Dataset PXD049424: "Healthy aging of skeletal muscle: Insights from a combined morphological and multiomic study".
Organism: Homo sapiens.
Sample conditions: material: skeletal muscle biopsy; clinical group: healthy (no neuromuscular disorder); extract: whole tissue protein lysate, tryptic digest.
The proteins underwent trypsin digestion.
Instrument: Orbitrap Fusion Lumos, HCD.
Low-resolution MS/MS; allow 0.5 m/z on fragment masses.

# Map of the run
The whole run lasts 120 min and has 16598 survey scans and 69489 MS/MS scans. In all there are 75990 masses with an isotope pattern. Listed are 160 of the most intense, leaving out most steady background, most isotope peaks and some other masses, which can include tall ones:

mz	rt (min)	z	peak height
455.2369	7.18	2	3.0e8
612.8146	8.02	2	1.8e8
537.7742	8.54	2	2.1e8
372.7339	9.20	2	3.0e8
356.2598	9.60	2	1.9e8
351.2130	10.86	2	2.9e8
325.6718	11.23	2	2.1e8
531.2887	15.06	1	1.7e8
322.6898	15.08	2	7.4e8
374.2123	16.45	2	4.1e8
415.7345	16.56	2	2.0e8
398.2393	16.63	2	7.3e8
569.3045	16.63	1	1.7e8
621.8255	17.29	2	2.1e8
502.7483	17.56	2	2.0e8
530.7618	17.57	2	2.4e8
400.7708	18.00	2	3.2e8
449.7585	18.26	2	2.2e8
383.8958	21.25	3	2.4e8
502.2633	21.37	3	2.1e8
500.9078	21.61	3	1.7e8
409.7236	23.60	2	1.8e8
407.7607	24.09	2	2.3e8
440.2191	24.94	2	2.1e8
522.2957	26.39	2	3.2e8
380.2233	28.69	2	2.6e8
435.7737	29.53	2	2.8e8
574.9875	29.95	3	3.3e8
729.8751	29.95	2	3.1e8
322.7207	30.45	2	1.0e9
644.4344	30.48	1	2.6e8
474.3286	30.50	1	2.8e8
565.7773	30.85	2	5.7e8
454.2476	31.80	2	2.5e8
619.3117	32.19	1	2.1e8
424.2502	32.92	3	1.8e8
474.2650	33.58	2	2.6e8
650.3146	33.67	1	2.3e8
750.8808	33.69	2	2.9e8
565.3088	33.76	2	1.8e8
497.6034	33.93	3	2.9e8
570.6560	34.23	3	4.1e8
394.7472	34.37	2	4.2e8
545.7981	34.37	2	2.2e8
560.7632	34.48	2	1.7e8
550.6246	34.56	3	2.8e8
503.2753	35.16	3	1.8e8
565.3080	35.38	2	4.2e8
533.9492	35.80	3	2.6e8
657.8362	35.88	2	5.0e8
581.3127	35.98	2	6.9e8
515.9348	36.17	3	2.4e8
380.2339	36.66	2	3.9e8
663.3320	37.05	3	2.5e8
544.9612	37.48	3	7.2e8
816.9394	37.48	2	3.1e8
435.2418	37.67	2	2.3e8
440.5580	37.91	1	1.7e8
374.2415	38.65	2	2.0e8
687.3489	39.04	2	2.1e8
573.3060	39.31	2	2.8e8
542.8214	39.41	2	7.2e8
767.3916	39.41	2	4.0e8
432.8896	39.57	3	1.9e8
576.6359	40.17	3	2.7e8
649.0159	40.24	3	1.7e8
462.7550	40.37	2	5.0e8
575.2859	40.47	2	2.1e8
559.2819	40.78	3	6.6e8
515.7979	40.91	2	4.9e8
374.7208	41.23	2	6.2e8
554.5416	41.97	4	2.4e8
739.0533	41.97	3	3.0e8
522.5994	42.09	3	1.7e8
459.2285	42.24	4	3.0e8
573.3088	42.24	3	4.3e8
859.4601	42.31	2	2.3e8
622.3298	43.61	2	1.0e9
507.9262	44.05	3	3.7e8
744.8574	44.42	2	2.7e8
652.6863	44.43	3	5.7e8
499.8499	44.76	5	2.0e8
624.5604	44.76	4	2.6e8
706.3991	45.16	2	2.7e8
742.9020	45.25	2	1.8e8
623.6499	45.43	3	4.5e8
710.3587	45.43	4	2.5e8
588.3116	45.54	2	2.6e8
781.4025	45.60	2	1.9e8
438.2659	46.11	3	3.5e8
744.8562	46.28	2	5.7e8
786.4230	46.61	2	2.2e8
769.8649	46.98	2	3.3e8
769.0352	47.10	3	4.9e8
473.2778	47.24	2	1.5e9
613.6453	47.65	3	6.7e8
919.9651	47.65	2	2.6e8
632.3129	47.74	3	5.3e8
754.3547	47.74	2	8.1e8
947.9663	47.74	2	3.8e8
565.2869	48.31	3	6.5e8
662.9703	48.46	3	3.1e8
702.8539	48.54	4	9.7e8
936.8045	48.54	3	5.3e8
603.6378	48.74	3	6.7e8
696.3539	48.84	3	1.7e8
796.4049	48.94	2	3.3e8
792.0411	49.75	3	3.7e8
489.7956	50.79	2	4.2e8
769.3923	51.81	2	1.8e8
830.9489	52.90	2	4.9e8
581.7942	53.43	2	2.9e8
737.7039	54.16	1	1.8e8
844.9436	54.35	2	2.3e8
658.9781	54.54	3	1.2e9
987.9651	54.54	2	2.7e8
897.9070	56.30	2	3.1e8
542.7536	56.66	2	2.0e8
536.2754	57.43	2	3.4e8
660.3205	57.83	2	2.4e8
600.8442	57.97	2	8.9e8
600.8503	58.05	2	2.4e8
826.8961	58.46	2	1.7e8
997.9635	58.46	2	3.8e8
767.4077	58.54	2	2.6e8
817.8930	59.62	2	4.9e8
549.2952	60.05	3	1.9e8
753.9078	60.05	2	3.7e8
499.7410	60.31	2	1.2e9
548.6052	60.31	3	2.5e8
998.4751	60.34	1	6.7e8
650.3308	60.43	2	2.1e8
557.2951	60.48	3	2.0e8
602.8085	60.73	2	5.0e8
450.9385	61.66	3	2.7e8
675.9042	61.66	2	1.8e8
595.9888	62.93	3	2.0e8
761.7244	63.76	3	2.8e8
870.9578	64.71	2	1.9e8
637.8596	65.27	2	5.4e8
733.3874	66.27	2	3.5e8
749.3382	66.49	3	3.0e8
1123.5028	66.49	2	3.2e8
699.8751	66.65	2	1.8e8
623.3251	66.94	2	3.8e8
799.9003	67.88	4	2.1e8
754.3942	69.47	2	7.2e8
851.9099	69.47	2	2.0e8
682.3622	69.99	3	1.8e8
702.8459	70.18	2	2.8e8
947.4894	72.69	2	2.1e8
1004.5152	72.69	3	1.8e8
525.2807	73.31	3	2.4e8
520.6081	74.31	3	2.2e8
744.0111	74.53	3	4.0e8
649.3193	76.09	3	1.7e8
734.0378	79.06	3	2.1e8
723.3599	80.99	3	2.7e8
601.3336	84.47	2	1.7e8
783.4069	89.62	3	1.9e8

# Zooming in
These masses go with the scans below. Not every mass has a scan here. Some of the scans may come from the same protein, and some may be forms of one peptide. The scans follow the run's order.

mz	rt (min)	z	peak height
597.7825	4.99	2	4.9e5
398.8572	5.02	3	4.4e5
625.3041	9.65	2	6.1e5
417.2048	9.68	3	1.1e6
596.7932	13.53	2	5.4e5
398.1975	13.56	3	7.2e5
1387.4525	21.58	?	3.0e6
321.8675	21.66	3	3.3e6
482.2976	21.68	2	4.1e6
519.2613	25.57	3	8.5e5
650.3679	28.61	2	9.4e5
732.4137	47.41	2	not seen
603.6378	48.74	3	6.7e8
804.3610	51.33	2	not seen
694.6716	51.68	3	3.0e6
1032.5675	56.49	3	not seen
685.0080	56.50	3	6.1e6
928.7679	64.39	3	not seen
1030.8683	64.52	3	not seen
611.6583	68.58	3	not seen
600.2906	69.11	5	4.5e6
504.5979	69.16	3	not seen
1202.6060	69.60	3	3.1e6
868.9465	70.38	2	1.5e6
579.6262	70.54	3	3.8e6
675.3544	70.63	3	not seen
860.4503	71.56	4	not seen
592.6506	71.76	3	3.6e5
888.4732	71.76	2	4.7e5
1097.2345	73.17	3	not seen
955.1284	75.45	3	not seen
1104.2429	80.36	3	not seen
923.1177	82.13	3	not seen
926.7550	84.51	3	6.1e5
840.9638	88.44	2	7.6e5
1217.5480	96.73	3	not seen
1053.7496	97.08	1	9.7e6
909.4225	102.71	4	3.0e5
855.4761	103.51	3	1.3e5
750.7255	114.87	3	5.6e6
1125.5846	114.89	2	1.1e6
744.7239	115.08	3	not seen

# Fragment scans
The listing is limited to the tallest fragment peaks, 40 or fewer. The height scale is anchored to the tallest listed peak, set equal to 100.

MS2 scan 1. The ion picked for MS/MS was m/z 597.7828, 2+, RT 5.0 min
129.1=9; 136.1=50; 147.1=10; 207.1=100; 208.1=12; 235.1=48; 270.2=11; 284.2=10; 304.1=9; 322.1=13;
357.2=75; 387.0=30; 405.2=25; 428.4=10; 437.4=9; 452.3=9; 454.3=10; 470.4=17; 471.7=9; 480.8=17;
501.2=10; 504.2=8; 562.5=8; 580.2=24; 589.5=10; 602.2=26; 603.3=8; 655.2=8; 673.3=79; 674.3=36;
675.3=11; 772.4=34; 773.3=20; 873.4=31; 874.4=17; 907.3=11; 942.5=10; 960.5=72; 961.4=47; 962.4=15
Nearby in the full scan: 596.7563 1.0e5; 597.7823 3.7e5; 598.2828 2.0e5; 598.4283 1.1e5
Peptide: AYSTVATNCHK 99%
Source protein: Titin (TTN, Q8WZ42)
Ion assignments: y1 (147.1), y2 (284.2), y4 (501.2), y5 (602.2), y6 (673.3), y7 (772.4), y8 (873.4), y8^2 (437.4), y9 (960.5), y9^2 (480.8), y10^2 (562.5), b2 (235.1), b3 (322.1), y1-H2O (129.1), y6-H2O (655.2), y9-H2O (942.5), y9-H2O^2 (471.7), b3-H2O (304.1), b4-H2O (405.2), b5-H2O (504.2), a2 (207.1), y7^2 or y3 (387.0), imm. Y (136.1), y5 isotope (603.3), y6 isotope (674.3), y7 isotope (773.3), y8 isotope (874.4), y9 isotope (961.4)

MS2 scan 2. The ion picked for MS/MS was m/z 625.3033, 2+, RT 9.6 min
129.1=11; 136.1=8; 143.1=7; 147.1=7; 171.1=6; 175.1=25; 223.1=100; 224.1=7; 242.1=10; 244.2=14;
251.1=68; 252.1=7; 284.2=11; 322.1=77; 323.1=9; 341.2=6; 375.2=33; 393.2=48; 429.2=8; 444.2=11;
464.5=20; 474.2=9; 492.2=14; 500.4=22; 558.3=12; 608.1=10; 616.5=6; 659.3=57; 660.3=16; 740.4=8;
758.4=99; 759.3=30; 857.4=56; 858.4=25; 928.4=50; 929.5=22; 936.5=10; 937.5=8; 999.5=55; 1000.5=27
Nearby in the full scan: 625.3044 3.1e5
Peptide: SYAAVVTNC(cam)HK 99%
Source protein: Titin (TTN, Q8WZ42)
Ion assignments: y1 (147.1), y2 (284.2), y3 (444.2), y4 (558.3), y5 (659.3), y6 (758.4), y7 (857.4), y7^2 (429.2), y8 (928.4), y9 (999.5), y9^2 (500.4), b2 (251.1), b3 (322.1), b4 (393.2), b5 (492.2), y1-H2O (129.1), y6-H2O (740.4), b4-H2O (375.2), b5-H2O (474.2), a2 (223.1), p-H2O^2 (616.5), imm. Y (136.1), y5 isotope (660.3), y6 isotope (759.3), y7 isotope (858.4), y8 isotope (929.5), y9 isotope (1000.5)

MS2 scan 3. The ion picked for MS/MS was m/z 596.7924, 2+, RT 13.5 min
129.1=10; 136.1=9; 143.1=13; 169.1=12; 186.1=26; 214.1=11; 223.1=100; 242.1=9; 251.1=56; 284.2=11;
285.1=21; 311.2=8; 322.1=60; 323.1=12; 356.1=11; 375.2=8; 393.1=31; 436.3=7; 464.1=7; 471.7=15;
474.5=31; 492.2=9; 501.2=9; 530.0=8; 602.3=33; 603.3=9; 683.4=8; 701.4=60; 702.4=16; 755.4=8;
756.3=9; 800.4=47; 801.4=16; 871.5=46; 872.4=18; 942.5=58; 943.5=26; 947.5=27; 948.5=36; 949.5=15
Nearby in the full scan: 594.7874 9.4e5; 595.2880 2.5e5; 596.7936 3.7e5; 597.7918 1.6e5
Relative to scan 2, this peptide measures about 57.02 Da lighter. Recurring here: that scan's b2, b3, b4, b5 and y2. Moved by the same mass: that scan's y4 to 501.2, y5 to 602.3, y6 to 701.4, y7 to 800.4, y8 to 871.5.
Peptide: SYAAVVTNCHK 99%
Source protein: Titin (TTN, Q8WZ42)
Ion assignments: y2 (284.2), y4 (501.2), y5 (602.3), y6 (701.4), y7 (800.4), y8 (871.5), y8^2 (436.3), y9 (942.5), y9^2 (471.7), b2 (251.1), b3 (322.1), b4 (393.1), b5 (492.2), y1-H2O (129.1), y6-H2O (683.4), b4-H2O (375.2), a2 (223.1), imm. Y (136.1), y5 isotope (603.3), y6 isotope (702.4), y7 isotope (801.4), y8 isotope (872.4), y9 isotope (943.5)

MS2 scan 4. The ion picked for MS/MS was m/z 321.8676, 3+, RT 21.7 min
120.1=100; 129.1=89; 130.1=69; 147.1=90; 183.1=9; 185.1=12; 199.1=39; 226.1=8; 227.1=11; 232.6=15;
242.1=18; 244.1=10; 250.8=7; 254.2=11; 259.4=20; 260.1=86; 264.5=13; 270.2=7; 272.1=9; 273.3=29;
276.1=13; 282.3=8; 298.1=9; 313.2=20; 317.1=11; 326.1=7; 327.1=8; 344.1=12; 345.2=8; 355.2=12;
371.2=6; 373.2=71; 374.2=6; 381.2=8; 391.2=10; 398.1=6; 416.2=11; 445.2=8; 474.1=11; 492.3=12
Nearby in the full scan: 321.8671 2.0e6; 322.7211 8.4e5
Peptide: FKDTVILK 99%
Source protein: Titin (TTN, Q8WZ42)
Ion assignments: y1 (147.1), y2 (260.1), y3 (373.2), b2 (276.1), b3 (391.2), b4 (492.3), y1-H2O (129.1), y2-H2O (242.1), y3-H2O (355.2), imm. F (120.1)

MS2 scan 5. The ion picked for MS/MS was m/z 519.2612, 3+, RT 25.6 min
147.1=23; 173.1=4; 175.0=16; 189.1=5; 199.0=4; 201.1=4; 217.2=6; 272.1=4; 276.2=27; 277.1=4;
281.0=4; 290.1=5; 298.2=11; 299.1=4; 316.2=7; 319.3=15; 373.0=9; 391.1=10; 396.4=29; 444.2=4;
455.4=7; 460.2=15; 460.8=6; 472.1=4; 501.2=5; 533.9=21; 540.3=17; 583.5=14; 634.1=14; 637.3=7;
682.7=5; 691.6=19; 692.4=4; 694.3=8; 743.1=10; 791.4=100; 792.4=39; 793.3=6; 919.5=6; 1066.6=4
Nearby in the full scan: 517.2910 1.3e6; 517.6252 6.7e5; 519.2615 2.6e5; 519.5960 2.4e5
Peptide: ACDTVFKPGPPGNPR 99%
Source protein: Titin (TTN, Q8WZ42)
Ion assignments: y5 (540.3), y7 (694.3), y8 (791.4), y8^2 (396.4), y10 (1066.6), y10^2 (533.9), y11^2 (583.5), y14^2 (743.1), b3 (290.1), b4 (391.1), b4-H2O (373.0), b5-H2O (472.1), a2 (147.1), b2 or y1 (175.0), y6^2 or b6^2 (319.3), y9^2 or b9^2 (460.2), y12^2 or b13-H2O^2 (634.1), y13^2 or b14^2 (691.6), y8 isotope (792.4)

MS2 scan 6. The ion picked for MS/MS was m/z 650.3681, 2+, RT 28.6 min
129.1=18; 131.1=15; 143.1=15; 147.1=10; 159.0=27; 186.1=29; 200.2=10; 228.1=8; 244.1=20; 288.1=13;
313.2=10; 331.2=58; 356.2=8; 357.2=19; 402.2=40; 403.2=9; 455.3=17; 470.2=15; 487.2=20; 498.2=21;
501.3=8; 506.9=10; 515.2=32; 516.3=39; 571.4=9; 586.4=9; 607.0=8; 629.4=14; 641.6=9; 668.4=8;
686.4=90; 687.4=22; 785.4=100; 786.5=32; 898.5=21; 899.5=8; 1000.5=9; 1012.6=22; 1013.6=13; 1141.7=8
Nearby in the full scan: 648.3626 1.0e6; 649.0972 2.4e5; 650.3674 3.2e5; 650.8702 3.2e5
Peptide: SAENIVGIGKPSK 99%
Source protein: Titin (TTN, Q8WZ42)
Ion assignments: y1 (147.1), y3 (331.2), y5 (516.3), y6 (629.4), y7 (686.4), y8 (785.4), y9 (898.5), y10 (1012.6), y10^2 (506.9), y11 (1141.7), y11^2 (571.4), y12^2 (607.0), b2 (159.0), b3 (288.1), b4 (402.2), b5 (515.2), y1-H2O (129.1), y3-H2O (313.2), y7-H2O (668.4), b5-NH3 (498.2), a2 (131.1), a5 (487.2), p-H2O^2 (641.6), b4 isotope (403.2), y7 isotope (687.4), y8 isotope (786.5), y9 isotope (899.5), y10 isotope (1013.6)

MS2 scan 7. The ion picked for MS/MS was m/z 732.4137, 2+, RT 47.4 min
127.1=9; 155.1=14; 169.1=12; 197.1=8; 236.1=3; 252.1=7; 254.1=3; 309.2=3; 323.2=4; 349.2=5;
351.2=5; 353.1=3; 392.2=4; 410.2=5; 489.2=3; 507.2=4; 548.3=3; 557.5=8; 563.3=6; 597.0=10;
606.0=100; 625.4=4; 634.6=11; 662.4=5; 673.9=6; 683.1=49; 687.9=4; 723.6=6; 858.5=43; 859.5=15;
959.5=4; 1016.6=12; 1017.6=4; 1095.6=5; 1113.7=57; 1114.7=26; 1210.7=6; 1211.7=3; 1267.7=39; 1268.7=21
Peptide: VPGPPGTPVVTLSSR 99%
Source protein: Titin (TTN, Q8WZ42)
Ion assignments: y3 (349.2), y5 (563.3), y6 (662.4), y8 (858.5), y9 (959.5), y10 (1016.6), y11 (1113.7), y11^2 (557.5), y12 (1210.7), y12^2 (606.0), y13 (1267.7), y13^2 (634.6), y14^2 (683.1), b2 (197.1), b3 (254.1), b4 (351.2), y11-H2O (1095.6), y11-H2O^2 (548.3), y12-H2O^2 (597.0), y13-H2O^2 (625.4), y14-H2O^2 (673.9), b3-H2O (236.1), a2 (169.1), a4 (323.2), p-H2O^2 (723.6), y8 isotope (859.5), y10 isotope (1017.6), y11 isotope (1114.7), y12 isotope (1211.7), y13 isotope (1268.7)

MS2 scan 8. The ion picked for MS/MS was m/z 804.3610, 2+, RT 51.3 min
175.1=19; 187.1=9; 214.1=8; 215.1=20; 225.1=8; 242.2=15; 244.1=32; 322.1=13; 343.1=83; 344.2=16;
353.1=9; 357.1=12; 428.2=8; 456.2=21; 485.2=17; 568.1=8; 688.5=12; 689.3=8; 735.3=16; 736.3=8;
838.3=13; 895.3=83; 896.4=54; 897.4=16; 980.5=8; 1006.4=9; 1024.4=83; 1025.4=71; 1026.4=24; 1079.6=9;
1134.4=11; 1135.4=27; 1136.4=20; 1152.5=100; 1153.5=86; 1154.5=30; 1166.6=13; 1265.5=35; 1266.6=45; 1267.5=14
Peptide: VDQLQEGCSYYFR 99%
Source protein: Titin (TTN, Q8WZ42)
Ion assignments: y1 (175.1), y2 (322.1), y3 (485.2), y5 (735.3), y6 (838.3), y7 (895.3), y8 (1024.4), y9 (1152.5), y10 (1265.5), b2 (215.1), b3 (343.1), b4 (456.2), y8-H2O (1006.4), y9-H2O (1134.4), y9-NH3 (1135.4), y11-H2O^2 (688.5), a2 (187.1), a4 (428.2), y5 isotope (736.3), y7 isotope (896.4), y9-NH3 isotope (1136.4), y9 isotope (1153.5)

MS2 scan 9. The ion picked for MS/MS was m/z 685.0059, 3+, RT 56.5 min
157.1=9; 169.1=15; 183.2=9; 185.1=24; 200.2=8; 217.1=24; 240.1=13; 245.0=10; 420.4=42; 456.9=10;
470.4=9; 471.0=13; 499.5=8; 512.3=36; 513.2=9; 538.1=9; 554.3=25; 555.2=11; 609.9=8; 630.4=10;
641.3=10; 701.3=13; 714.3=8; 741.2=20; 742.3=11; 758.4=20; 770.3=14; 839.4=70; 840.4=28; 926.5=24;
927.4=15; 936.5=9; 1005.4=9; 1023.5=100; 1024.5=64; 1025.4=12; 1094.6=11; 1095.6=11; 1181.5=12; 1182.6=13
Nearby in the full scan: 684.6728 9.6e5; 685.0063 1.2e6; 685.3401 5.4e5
Peptide: IMAENAAGISAPSPTSPFYK picked at isotope +1 80%
Source protein: Titin (TTN, Q8WZ42), if the peptide is right
Ion assignments: y4 (554.3), y5 (641.3), y7 (839.4), y7^2 (420.4), y8 (926.5), y9 (1023.5), y9^2 (512.3), y10 (1094.6), y11 (1181.5), b2 (245.0), b6 (630.4), b7 (701.3), b8 (758.4), y9-H2O (1005.4), a2 (217.1), y4 isotope (555.2), y7 isotope (840.4), y8 isotope (927.4), y9 isotope (1024.5)

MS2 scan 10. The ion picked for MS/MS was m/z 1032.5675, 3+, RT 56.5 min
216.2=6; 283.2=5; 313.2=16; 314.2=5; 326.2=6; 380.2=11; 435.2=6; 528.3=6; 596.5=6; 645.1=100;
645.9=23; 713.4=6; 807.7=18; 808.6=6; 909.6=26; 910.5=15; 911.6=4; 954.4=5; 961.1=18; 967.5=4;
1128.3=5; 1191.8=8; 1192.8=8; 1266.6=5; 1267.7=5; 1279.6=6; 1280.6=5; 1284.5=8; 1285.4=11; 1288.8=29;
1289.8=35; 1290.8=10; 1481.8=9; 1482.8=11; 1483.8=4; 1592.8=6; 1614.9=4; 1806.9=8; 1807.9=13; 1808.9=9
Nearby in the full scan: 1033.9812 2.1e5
Peptide: none found

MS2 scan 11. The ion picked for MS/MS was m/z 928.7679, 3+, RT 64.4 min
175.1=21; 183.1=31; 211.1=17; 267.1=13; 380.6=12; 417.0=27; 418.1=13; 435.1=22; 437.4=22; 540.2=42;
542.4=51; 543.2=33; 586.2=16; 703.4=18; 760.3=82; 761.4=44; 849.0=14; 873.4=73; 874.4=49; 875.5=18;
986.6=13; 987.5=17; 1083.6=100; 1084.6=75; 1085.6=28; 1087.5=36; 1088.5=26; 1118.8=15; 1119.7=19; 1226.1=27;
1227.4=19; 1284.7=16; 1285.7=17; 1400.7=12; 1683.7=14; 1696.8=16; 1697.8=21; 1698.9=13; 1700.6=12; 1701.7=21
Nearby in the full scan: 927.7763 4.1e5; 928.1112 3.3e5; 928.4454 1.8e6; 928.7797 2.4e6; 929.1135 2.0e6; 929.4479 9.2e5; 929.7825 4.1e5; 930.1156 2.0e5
Peptide: no confident match

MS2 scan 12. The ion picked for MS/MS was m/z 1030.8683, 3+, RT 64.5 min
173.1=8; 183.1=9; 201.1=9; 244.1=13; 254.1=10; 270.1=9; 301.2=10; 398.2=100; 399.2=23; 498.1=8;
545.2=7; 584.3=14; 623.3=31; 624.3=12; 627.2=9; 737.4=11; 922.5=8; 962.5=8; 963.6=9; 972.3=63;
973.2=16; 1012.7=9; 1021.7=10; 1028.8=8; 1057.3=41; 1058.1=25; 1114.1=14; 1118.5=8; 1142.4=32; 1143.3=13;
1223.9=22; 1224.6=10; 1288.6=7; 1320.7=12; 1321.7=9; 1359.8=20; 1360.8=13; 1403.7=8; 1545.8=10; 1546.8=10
Peptide: VTAENEYGIGLPAQ(deam)TADPIKVAEVPQPPGK 60%; alternatively VTAEN(deam)EYGIGLPAQTADPIKVAEVPQPPGK 15%; alternatively VTAENEYGIGLPAQTADPIKVAEVPQPPGK picked at isotope +1 5%
Source protein: Titin (TTN, Q8WZ42)
Ion assignments (top candidate): y3 (301.2), y4 (398.2), y6 (623.3), y9 (922.5), y10 (1021.7), y13 (1359.8), y19^2 (972.3), y20^2 (1028.8), y21^2 (1057.3), y22^2 (1114.1), y23^2 (1142.4), y24^2 (1224.6), y25^2 (1288.6), b2 (201.1), y19-H2O^2 (963.6), b2-H2O (183.1), b3-H2O (254.1), b5-NH3 (498.1), b6-NH3 (627.2), b19-H2O^2 (962.5), a2 (173.1), a3 (244.1), y15 or b15 (1545.8), y4 isotope (399.2), y6 isotope (624.3), y13 isotope (1360.8)

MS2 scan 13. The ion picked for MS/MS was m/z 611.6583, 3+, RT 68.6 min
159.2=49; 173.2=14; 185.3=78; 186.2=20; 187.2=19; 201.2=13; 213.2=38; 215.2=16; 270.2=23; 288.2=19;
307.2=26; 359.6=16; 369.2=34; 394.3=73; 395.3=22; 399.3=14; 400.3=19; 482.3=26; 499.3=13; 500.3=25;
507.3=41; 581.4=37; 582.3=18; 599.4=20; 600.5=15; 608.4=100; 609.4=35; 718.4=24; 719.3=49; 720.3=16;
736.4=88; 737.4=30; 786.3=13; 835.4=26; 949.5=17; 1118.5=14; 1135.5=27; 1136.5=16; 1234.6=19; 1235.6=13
Peptide: LVWTVVDANVQTLSC(cam)K 99%
Source protein: Titin (TTN, Q8WZ42)
Ion assignments: y2 (307.2), y3 (394.3), y4 (507.3), y5 (608.4), y6 (736.4), y7 (835.4), y8 (949.5), y10 (1135.5), y11 (1234.6), b2 (213.2), b3 (399.3), b4 (500.3), b5 (599.4), y6-NH3 (719.3), b4-H2O (482.3), b5-H2O (581.4), a2 (185.3), imm. W (159.2), y3 isotope (395.3), b5-H2O isotope (582.3), y5 isotope (609.4), y6-NH3 isotope (720.3), y6 isotope (737.4), y10 isotope (1136.5), y11 isotope (1235.6)

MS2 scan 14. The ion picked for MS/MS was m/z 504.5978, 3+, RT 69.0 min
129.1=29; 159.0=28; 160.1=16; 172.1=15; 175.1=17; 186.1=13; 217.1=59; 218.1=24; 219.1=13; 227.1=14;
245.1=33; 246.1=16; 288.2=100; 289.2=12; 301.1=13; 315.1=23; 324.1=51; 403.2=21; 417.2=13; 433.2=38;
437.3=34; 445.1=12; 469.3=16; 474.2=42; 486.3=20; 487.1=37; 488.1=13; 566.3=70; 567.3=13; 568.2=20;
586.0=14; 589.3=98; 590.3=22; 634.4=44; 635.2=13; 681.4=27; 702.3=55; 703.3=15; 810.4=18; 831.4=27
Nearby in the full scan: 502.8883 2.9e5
Peptide: MLPPEIELDADLR 99%
Source protein: Titin (TTN, Q8WZ42)
Ion assignments: y1 (175.1), y2 (288.2), y3 (403.2), y4 (474.2), y5 (589.3), y6 (702.3), y7 (831.4), y10^2 (586.0), y11^2 (634.4), b2 (245.1), b5 (568.2), b6 (681.4), b7 (810.4), b2-H2O (227.1), b3-H2O (324.1), a2 (217.1), y5 isotope (590.3), y6 isotope (703.3)

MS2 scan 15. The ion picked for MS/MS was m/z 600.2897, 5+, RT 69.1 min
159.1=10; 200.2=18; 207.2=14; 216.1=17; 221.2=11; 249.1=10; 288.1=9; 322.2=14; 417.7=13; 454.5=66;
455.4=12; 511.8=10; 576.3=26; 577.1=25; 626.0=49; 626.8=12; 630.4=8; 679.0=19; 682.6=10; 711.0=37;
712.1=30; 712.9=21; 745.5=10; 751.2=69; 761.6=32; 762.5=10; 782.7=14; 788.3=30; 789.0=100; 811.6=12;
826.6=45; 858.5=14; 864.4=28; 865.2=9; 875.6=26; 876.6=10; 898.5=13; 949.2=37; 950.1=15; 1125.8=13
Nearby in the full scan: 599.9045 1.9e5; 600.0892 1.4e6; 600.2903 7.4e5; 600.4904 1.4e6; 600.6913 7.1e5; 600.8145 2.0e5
Peptide: ASFTN(deam)IIDTHFEVTGLVEDHRYEFR 55%; alternatively ASFTNIIDTHFEVTGLVEDHRYEFR picked at isotope +1 25%
Source protein: Titin (TTN, Q8WZ42), if the peptide is right
Ion assignments (top candidate): y2 (322.2), y6^2 (454.5), y7^2 (511.8), y8^2 (576.3), y9^2 (626.0), y10^2 (682.6), y11^2 (711.0), y12^2 (761.6), y14^2 (875.6), y15^2 (949.2), y16^3 (679.0), y18^2 (1125.8), y18^3 (751.2), y19^3 (788.3), y20^3 (826.6), b2 (159.1), b3-H2O (288.1)

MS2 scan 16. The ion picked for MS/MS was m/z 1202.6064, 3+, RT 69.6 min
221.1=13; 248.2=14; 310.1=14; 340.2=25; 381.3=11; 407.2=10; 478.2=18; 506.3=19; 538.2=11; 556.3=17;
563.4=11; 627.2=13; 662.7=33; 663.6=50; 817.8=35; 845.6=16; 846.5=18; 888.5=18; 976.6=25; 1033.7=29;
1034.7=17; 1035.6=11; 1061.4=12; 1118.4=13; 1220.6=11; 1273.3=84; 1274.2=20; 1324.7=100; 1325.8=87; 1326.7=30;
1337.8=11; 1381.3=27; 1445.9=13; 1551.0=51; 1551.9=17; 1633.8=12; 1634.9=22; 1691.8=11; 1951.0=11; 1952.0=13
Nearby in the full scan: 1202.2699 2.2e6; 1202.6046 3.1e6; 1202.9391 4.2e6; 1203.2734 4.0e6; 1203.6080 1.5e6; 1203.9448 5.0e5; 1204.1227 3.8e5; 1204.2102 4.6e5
Peptide: YGVGEPLESEPVLAVNPYGPPDPPKN(deam)PEVTTITK 85%
Source protein: Titin (TTN, Q8WZ42)
Ion assignments: y2 (248.2), y5 (563.4), y8 (888.5), y12 (1325.8), y12^2 (663.6), y15 (1634.9), y15^2 (817.8), y16 (1691.8), y16^2 (846.5), y18^2 (976.6), y19^2 (1033.7), y21^2 (1118.4), y24^2 (1273.3), y25^2 (1337.8), y26^2 (1381.3), y27^2 (1445.9), y29^2 (1551.0), b2 (221.1), b5 (506.3), b10 (1061.4), a5 (478.2), y12 isotope (1326.7)

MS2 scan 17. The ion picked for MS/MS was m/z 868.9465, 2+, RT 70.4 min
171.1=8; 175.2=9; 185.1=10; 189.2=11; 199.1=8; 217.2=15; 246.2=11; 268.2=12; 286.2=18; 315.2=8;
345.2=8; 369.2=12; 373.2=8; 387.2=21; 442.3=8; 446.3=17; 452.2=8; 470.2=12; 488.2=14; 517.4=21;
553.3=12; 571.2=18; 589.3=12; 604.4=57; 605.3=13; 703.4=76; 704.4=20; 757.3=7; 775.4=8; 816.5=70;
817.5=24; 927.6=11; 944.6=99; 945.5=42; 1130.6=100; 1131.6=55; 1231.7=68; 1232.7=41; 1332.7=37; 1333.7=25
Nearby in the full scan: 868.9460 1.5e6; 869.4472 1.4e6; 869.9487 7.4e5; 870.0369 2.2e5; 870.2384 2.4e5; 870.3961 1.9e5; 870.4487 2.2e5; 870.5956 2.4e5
Peptide: DTSTTTWQIVSATVAR 99%
Source protein: Titin (TTN, Q8WZ42)
Ion assignments: y1 (175.2), y2 (246.2), y3 (345.2), y4 (446.3), y5 (517.4), y6 (604.4), y7 (703.4), y8 (816.5), y9 (944.6), y10 (1130.6), y11 (1231.7), y12 (1332.7), b2 (217.2), y9-NH3 (927.6), b2-H2O (199.1), b3-H2O (286.2), b4-H2O (387.2), b5-H2O (488.2), b6-H2O (589.3), b7-H2O (775.4), a2 (189.2), y6 isotope (605.3), y7 isotope (704.4), y8 isotope (817.5), y9 isotope (945.5), y10 isotope (1131.6), y11 isotope (1232.7), y12 isotope (1333.7)

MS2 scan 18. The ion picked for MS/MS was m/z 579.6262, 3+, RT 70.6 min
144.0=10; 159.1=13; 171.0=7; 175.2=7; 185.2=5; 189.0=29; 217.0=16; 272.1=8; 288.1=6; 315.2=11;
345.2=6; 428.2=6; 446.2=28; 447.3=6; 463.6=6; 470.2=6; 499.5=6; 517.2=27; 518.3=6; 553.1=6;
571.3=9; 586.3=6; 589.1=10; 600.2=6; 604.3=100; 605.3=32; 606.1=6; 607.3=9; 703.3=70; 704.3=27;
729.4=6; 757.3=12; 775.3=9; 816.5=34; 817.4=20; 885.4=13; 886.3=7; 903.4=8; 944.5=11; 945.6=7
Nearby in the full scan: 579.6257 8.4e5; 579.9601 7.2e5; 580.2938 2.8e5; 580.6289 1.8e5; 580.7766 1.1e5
Same neutral mass as scan 17, at another charge and at about the same time. The peaks in common include that scan's y1, y3, y4, y5, y6, y7, y8 and y9.
Peptide: DTSTTTWQIVSATVAR 90%
Source protein: Titin (TTN, Q8WZ42)
Ion assignments: y1 (175.2), y3 (345.2), y4 (446.2), y5 (517.2), y6 (604.3), y7 (703.3), y8 (816.5), y9 (944.5), b2 (217.0), b6 (607.3), y4-H2O (428.2), y6-H2O (586.3), b7-H2O (775.3), b8-H2O (903.4), a2 (189.0), imm. W (159.1), y4 isotope (447.3), y5 isotope (518.3), y6 isotope (605.3), y7 isotope (704.3), y8 isotope (817.4), y9 isotope (945.6)

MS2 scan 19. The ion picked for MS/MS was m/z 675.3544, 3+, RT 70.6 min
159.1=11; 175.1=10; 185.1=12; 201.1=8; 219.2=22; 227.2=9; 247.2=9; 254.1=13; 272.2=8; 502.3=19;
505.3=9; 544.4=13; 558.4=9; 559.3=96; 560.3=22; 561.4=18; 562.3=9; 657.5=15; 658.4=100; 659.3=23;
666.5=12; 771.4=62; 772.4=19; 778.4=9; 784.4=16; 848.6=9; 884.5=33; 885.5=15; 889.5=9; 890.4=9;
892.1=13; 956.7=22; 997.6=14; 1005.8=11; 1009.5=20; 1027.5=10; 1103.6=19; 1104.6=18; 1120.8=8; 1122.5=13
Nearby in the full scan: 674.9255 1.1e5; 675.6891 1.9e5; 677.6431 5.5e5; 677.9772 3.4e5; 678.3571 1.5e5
Peptide: ASIESTSSYTLLIVGNVNR 90%
Source protein: Titin (TTN, Q8WZ42)
Ion assignments: y1 (175.1), y4 (502.3), y5 (559.3), y6 (658.4), y7 (771.4), y8 (884.5), y9 (997.6), b2 (159.1), b3 (272.2), b4^2 (201.1), b10 (1027.5), b3-H2O (254.1), b10-H2O (1009.5), b10-H2O^2 (505.3), b11-H2O (1122.5), y5 isotope (560.3), y6 isotope (659.3), y7 isotope (772.4), y8 isotope (885.5)

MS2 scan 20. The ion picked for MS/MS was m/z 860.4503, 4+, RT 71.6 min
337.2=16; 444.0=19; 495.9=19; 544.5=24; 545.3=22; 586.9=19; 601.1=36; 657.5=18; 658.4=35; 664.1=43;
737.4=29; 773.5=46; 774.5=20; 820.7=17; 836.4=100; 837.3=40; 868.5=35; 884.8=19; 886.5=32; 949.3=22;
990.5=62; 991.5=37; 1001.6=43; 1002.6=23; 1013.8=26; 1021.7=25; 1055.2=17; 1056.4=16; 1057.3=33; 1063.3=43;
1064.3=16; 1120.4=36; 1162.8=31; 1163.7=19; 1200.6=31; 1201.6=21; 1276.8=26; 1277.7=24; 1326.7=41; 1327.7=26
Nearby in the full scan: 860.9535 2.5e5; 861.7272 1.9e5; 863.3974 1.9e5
Peptide: no peptide assigned

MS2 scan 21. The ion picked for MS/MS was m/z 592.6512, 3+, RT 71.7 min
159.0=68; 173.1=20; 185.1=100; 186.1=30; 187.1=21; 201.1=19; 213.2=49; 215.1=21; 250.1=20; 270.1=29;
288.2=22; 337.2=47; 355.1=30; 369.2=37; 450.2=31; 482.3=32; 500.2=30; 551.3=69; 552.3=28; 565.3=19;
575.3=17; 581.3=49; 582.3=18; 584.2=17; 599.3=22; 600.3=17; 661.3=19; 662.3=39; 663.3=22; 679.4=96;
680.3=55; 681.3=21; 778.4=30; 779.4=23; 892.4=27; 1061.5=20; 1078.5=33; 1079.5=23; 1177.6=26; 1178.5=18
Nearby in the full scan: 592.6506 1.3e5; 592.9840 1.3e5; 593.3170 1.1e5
Compared with scan 13, the neutral mass is about 57.02 Da lighter. The peaks in common include that scan's b2 and b5. Moved by the same mass: scan 13's y2 to 250.1, y3 to 337.2, y4 to 450.2, y5 to 551.3, y6 to 679.4.
Peptide: LVWTVVDANVQTLSCK 99%
Source protein: Titin (TTN, Q8WZ42)
Ion assignments: y2 (250.1), y3 (337.2), y4 (450.2), y5 (551.3), y6 (679.4), y7 (778.4), y8 (892.4), y10 (1078.5), y11 (1177.6), b2 (213.2), b5 (599.3), y6-H2O (661.3), y6-NH3 (662.3), y10-NH3 (1061.5), b5-H2O (581.3), a2 (185.1), y9^2 or b4-H2O (482.3), b4 or b9^2 (500.2), imm. W (159.0), y5 isotope (552.3), b5-H2O isotope (582.3), y6-NH3 isotope (663.3), y6 isotope (680.3), y10 isotope (1079.5), y11 isotope (1178.5)

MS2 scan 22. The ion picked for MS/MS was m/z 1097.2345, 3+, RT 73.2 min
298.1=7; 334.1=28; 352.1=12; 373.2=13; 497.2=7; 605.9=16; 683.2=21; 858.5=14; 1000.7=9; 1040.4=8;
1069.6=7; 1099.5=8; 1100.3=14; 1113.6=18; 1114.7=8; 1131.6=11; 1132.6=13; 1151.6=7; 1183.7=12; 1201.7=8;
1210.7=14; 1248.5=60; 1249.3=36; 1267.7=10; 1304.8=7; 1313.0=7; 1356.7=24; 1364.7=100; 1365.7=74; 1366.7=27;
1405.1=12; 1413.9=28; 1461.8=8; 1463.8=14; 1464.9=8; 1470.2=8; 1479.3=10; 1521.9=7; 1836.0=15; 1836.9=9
Compared with scan 7, the neutral mass is about 1825.87 Da heavier. Shared peaks include that scan's y8, y11, y12, y12^2 and y13. Moved by the same mass, divided by the ion's charge: scan 7's y11^2 to 1470.2 (y28^2 here).
Peptide: STYLNSEPTVAQYPFKVPGPPGTPVVTLSSR 90%
Source protein: Titin (TTN, Q8WZ42)
Ion assignments: y8 (858.5), y11 (1113.6), y12 (1210.7), y12^2 (605.9), y13 (1267.7), y14 (1364.7), y15 (1463.8), y18 (1836.0), y21^2 (1099.5), y24^2 (1248.5), y25^2 (1313.0), y28^2 (1470.2), b3 (352.1), b9^2 (497.2), b19^2 (1040.4), b3-H2O (334.1), y11 isotope (1114.7), y14 isotope (1365.7), y15 isotope (1464.9), y18 isotope (1836.9)

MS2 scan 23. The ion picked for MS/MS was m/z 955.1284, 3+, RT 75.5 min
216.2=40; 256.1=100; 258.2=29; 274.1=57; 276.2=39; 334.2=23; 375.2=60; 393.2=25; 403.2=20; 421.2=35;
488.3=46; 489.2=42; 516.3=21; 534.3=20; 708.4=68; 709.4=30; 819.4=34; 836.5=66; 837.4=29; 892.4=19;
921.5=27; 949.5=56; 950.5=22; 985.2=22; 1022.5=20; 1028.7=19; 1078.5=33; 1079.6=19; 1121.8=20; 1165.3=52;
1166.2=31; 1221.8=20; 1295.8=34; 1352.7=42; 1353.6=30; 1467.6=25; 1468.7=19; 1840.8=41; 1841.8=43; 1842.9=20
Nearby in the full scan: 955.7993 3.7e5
Peptide: SSVFLSWSKPIYDGGC(cam)EIQ(deam)GYIVEK 45%; alternatively SSVFLSWSKPIYDGGC(cam)EIQGYIVEK picked at isotope +1 40%
Source protein: Titin (TTN, Q8WZ42), if the peptide is right
Ion assignments (top candidate): y2 (276.2), y3 (375.2), y4 (488.3), y6 (708.4), y7 (837.4), y8 (950.5), y9 (1079.6), y16^2 (921.5), y17^2 (985.2), y18^2 (1028.7), y19^2 (1121.8), y20^2 (1165.3), y22^2 (1295.8), b3 (274.1), b4 (421.2), b5 (534.3), b9 (1022.5), b19^2 (1078.5), y2-H2O (258.2), y7-H2O (819.4), b3-H2O (256.1), b4-H2O (403.2), b5-H2O (516.3), a4 (393.2), p-H2O^3 (949.5), y6 isotope (709.4)

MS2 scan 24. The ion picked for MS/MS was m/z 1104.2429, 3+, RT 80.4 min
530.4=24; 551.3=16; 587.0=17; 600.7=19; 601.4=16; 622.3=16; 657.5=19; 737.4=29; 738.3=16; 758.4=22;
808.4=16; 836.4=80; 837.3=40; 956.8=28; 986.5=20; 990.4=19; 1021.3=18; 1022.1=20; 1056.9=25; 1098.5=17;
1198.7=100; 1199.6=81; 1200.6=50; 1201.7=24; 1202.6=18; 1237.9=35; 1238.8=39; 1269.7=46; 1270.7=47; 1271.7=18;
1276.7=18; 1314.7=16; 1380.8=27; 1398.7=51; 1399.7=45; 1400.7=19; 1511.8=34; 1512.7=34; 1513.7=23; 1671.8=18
Peptide: unknown

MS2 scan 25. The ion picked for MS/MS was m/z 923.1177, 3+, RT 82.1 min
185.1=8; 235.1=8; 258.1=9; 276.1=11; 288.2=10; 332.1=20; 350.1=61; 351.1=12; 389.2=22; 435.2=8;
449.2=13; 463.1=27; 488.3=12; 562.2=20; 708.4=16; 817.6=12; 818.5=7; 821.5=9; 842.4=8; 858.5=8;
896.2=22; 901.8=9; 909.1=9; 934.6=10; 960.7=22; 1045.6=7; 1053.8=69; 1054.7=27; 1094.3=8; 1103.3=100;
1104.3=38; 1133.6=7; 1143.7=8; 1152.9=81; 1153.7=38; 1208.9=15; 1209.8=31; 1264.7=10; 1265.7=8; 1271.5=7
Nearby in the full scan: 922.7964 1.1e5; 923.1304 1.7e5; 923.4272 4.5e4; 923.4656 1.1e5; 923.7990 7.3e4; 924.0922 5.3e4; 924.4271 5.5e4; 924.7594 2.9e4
Peptide: DSM(ox)IVVWERPASDGGSEILGYVLEK picked at isotope +1 35%
Source protein: Titin (TTN, Q8WZ42), if the peptide is right
Ion assignments: y2 (276.1), y3 (389.2), y4 (488.3), y6 (708.4), y7 (821.5), y8 (934.6), y12 (1264.7), y17^2 (896.2), y18^2 (960.7), y19^2 (1053.8), y20^2 (1103.3), y21^2 (1152.9), y22^2 (1208.9), b3 (350.1), b4 (463.1), b5 (562.2), y2-H2O (258.1), y9-H2O (1045.6), y10-NH3 (1133.6), y21-H2O^2 (1143.7), b2-H2O (185.1), b3-H2O (332.1), a4 (435.2), b3 isotope (351.1), y12 isotope (1265.7)

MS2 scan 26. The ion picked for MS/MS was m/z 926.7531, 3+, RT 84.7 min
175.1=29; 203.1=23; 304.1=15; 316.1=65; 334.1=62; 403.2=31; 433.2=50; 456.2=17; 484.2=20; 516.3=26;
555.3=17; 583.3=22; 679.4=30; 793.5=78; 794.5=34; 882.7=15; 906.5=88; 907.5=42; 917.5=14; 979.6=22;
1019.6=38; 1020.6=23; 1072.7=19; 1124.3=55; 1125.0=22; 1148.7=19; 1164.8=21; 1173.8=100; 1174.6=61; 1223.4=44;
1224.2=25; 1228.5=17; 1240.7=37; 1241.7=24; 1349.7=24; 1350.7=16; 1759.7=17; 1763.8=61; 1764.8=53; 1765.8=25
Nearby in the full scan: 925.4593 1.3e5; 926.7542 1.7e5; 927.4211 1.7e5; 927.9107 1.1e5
Peptide: DSMVVCWGHPDSDGGSEIINYIVER 99%
Source protein: Titin (TTN, Q8WZ42)
Ion assignments: y1 (175.1), y2 (304.1), y3 (403.2), y4 (516.3), y5 (679.4), y6 (793.5), y7 (906.5), y8 (1019.6), y9 (1148.7), y12 (1349.7), y16 (1763.8), y16^2 (882.7), y18^2 (979.6), y19^2 (1072.7), y20^2 (1124.3), y21^2 (1173.8), y22^2 (1223.4), b2 (203.1), b3 (334.1), b4 (433.2), b17 (1759.7), y21-H2O^2 (1164.8), b3-H2O (316.1), y6 isotope (794.5), y7 isotope (907.5), y8 isotope (1020.6), y12 isotope (1350.7), y16 isotope (1764.8)

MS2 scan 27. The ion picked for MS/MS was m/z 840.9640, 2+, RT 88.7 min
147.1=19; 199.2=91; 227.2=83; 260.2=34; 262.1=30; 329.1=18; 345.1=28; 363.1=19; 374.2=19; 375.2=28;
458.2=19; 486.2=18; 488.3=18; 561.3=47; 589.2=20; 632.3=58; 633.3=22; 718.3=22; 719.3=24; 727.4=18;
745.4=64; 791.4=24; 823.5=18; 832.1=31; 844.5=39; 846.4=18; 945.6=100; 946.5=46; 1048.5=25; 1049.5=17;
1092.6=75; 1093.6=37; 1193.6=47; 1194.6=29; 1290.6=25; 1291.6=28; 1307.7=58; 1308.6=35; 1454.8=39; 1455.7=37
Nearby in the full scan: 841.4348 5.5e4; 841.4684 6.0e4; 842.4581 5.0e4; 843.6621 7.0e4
Peptide: LLFNTFTVLAGEDLK 99%
Source protein: Titin (TTN, Q8WZ42)
Ion assignments: y1 (147.1), y2 (260.2), y3 (375.2), y5 (561.3), y6 (632.3), y7 (745.4), y8 (844.5), y9 (945.6), y10 (1092.6), y11 (1193.6), y12 (1307.7), y13 (1454.8), b2 (227.2), b3 (374.2), b4 (488.3), b5 (589.2), y4-H2O (486.2), y7-H2O (727.4), y12-NH3 (1290.6), b6-H2O (718.3), a2 (199.2), p-H2O^2 (832.1), y6 isotope (633.3), y9 isotope (946.5), y10 isotope (1093.6), y11 isotope (1194.6), y12 isotope (1308.6), y13 isotope (1455.7)

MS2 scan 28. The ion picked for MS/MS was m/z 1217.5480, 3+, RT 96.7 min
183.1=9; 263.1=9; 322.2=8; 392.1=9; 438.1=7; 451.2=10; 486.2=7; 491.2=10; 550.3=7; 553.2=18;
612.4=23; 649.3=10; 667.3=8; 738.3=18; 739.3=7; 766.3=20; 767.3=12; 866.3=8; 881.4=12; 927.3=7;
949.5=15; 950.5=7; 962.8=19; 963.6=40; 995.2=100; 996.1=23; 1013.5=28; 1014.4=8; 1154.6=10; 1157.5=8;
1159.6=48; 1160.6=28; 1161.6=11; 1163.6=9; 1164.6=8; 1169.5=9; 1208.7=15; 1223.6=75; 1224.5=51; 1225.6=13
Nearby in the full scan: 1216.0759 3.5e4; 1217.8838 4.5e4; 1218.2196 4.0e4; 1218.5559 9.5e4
Peptide: FDEVSSDFVTFSWDPPENDGGVPISNYVVEM(ox)R 90%
Source protein: Titin (TTN, Q8WZ42)
Ion assignments: y2 (322.2), y3 (451.2), y4 (550.3), y5 (649.3), y8 (1013.5), y10 (1223.6), y10^2 (612.4), y18^2 (995.2), b2 (263.1), b3 (392.1), b4 (491.2), b8 (927.3), y8 isotope (1014.4), y10 isotope (1224.5)

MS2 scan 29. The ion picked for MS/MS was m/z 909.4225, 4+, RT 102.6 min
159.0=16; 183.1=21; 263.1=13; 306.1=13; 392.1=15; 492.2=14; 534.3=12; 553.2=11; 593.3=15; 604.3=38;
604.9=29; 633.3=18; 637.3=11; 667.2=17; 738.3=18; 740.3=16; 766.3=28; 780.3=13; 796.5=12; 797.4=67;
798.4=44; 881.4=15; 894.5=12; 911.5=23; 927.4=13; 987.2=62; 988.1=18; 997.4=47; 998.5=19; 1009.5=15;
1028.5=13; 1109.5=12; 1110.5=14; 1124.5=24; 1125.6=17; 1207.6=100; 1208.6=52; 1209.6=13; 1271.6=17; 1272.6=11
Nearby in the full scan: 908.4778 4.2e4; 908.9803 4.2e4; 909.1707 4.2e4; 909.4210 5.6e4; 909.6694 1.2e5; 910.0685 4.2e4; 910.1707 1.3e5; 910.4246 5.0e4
Relative to scan 28, this peptide measures about 15.96 Da lighter. Recurring here: scan 28's b2, b3 and b8. Shifted by that mass: scan 28's y2 to 306.1, y4 to 534.3, y5 to 633.3, y8 to 997.4, y10 to 1207.6.
Peptide: FDEVSSDFVTFSWDPPENDGGVPISNYVVEMR 90%
Source protein: Titin (TTN, Q8WZ42)
Ion assignments: y2 (306.1), y4 (534.3), y5 (633.3), y6 (796.5), y8 (997.4), y9 (1110.5), y10 (1207.6), y10^2 (604.3), y18^2 (987.2), b2 (263.1), b3 (392.1), b7 (780.3), b8 (927.4), b10-H2O (1109.5), a6 (637.3), imm. W (159.0), y8 isotope (998.5), y10 isotope (1208.6)

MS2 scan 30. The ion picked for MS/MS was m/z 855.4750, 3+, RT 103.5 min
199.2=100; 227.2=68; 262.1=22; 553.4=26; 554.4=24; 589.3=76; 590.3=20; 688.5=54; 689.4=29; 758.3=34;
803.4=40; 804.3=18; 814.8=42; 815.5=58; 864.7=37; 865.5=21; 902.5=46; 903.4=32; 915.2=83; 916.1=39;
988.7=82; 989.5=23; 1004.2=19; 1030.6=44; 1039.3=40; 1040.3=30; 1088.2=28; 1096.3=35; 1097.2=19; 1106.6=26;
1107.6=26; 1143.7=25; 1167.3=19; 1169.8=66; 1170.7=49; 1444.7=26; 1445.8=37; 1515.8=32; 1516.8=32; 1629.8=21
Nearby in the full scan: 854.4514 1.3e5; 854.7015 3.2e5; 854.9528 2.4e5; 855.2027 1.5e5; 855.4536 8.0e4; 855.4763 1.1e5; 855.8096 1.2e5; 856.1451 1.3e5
Against scan 27, the neutral mass is about 883.49 Da heavier. Shared peaks include that scan's b2. Moved by the same mass: that scan's y1 to 1030.6 (y9 here), y2 to 1143.7 (y10 here), y5 to 1444.7 (y13 here), y6 to 1515.8 (y14 here).
Peptide: LLFNTFTVLAGEDLKVDVPFIGR 99%
Source protein: Titin (TTN, Q8WZ42)
Ion assignments: y6 (688.5), y7 (803.4), y8 (902.5), y9 (1030.6), y10 (1143.7), y13 (1444.7), y14 (1515.8), y14^2 (758.3), y15^2 (814.8), y16^2 (864.7), y17^2 (915.2), y19^2 (1039.3), y20^2 (1096.3), y21^2 (1169.8), b2 (227.2), b21^2 (1167.3), a2 (199.2), y5 or b5 (589.3), y18^2 or b18^2 (988.7), y6 isotope (689.4), y7 isotope (804.3), y8 isotope (903.4), y14 isotope (1516.8)

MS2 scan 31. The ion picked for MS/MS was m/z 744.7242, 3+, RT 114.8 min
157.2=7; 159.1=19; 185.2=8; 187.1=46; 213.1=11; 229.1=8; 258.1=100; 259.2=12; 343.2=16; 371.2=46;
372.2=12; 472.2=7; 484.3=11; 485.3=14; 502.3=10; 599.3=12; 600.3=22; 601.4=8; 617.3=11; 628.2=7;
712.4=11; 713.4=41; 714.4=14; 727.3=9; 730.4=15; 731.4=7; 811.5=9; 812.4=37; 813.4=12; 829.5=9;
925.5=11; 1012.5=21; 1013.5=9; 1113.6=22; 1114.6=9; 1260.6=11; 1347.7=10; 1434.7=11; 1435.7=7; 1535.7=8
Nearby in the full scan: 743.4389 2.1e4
Peptide: DAAIIDVT(-h2o)SSFTSLVLDNVNR 30%; alternatively DAAIID(-h2o)VTSSFTSLVLDNVNR 20%; alternatively DAAIIDVTS(-h2o)SFTSLVLDNVNR 15%; alternatively DAAIIDVTSS(-h2o)FTSLVLDNVNR 10%
Source protein: Titin (TTN, Q8WZ42), if the peptide is right
Ion assignments (top candidate): y4 (502.3), y5 (617.3), y6 (730.4), y7 (829.5), y8^2 (472.2), b2 (187.1), b3 (258.1), b4 (371.2), b5 (484.3), b6 (599.3), y1-H2O (157.2), y4-NH3 (485.3), y5-NH3 (600.3), y6-H2O (712.4), y6-NH3 (713.4), y7-H2O (811.5), y7-NH3 (812.4), y8-NH3 (925.5), y9-NH3 (1012.5), y13-NH3 (1434.7), a2 (159.1), a4 (343.2), b4 isotope (372.2), y5-NH3 isotope (601.4), y6-NH3 isotope (714.4), y6 isotope (731.4), y7-NH3 isotope (813.4), y9-NH3 isotope (1013.5), y13-NH3 isotope (1435.7)

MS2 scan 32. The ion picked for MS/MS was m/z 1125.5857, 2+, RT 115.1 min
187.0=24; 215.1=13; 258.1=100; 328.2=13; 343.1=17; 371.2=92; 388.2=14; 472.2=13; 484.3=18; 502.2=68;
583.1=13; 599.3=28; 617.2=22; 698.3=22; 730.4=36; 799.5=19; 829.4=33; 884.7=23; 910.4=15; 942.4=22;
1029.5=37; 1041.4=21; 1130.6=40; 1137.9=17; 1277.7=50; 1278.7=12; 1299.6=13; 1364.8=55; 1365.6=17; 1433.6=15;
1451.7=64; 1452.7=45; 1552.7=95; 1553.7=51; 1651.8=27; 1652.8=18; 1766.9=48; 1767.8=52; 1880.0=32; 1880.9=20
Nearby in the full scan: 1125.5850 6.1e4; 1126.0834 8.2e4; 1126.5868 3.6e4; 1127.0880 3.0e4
Peptide: DAAIIDVTSSFTSLVLDNVNR 99%
Source protein: Titin (TTN, Q8WZ42)
Ion assignments: y3 (388.2), y4 (502.2), y5 (617.2), y6 (730.4), y7 (829.4), y8 (942.4), y9 (1029.5), y10 (1130.6), y11 (1277.7), y12 (1364.8), y13 (1451.7), y14 (1552.7), y15 (1651.8), y16 (1766.9), y17 (1880.0), b2 (187.0), b3 (258.1), b4 (371.2), b5 (484.3), b6 (599.3), b7 (698.3), b8 (799.5), y13-H2O (1433.6), a4 (343.1), y11 isotope (1278.7), y12 isotope (1365.6), y13 isotope (1452.7), y14 isotope (1553.7), y15 isotope (1652.8), y16 isotope (1767.8), y17 isotope (1880.9)

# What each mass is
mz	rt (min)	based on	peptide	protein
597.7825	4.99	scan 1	AYSTVATNCHK	TTN
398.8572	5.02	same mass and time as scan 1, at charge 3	AYSTVATNCHK	TTN
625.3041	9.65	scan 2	SYAAVVTNC(cam)HK	TTN
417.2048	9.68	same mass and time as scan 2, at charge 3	SYAAVVTNC(cam)HK	TTN
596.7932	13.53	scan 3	SYAAVVTNCHK	TTN
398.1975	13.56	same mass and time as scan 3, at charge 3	SYAAVVTNCHK	TTN
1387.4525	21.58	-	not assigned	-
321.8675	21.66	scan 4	FKDTVILK	TTN
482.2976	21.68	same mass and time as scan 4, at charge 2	FKDTVILK	TTN
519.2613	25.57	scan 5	ACDTVFKPGPPGNPR	TTN
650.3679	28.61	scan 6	SAENIVGIGKPSK	TTN
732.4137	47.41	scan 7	VPGPPGTPVVTLSSR	TTN
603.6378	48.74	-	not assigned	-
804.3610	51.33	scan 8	VDQLQEGCSYYFR	TTN
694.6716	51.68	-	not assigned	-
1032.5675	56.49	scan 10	not assigned	-
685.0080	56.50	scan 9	IMAENAAGISAPSPTSPFYK picked at isotope +1 (uncertain)	TTN, if the peptide is right
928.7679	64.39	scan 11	not assigned	-
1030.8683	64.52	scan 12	VTAENEYGIGLPAQ(deam)TADPIKVAEVPQPPGK (modification uncertain)	TTN
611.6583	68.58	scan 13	LVWTVVDANVQTLSC(cam)K	TTN
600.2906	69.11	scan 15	ASFTN(deam)IIDTHFEVTGLVEDHRYEFR (uncertain)	TTN, if the peptide is right
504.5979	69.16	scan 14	MLPPEIELDADLR	TTN
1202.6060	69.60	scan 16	YGVGEPLESEPVLAVNPYGPPDPPKN(deam)PEVTTITK	TTN
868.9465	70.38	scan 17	DTSTTTWQIVSATVAR	TTN
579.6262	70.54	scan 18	DTSTTTWQIVSATVAR	TTN
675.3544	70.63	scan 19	ASIESTSSYTLLIVGNVNR	TTN
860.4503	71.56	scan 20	not assigned	-
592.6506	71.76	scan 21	LVWTVVDANVQTLSCK	TTN
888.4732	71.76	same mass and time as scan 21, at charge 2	LVWTVVDANVQTLSCK	TTN
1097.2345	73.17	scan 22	STYLNSEPTVAQYPFKVPGPPGTPVVTLSSR	TTN
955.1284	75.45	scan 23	SSVFLSWSKPIYDGGC(cam)EIQ(deam)GYIVEK (only a guess)	TTN, if the peptide is right
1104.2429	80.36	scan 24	not assigned	-
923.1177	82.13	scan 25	DSM(ox)IVVWERPASDGGSEILGYVLEK picked at isotope +1 (only a guess)	TTN, if the peptide is right
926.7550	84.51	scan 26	DSMVVCWGHPDSDGGSEIINYIVER	TTN
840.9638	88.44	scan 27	LLFNTFTVLAGEDLK	TTN
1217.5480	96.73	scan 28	FDEVSSDFVTFSWDPPENDGGVPISNYVVEM(ox)R	TTN
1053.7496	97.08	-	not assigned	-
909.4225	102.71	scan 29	FDEVSSDFVTFSWDPPENDGGVPISNYVVEMR	TTN
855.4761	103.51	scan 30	LLFNTFTVLAGEDLKVDVPFIGR	TTN
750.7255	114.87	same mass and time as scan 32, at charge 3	DAAIIDVTSSFTSLVLDNVNR	TTN
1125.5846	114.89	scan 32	DAAIIDVTSSFTSLVLDNVNR	TTN
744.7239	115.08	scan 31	DAAIIDVT(-h2o)SSFTSLVLDNVNR (only a guess)	TTN, if the peptide is right

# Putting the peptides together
- Scans 1, 2, 3, 4, 5, 6, 7, 8, 12, 13, 14, 16, 17, 18, 19, 21, 22, 26, 27, 28, 29, 30 and 32: 19 peptides of Titin (TTN, Q8WZ42). These scans cover residues 22095-22126, 22394-22401, 22562-22620, 22676-22690, 22782-22794, 22832-22850, 22924-22934, 22939-22951, 23079-23101, 23209-23224, 23251-23281, 23343-23355, 23609-23624, 23912-23932, 24006-24016 and 24034-24063 of its 34350 residues. Scans 9, 15, 23, 25 and 31 may belong here too.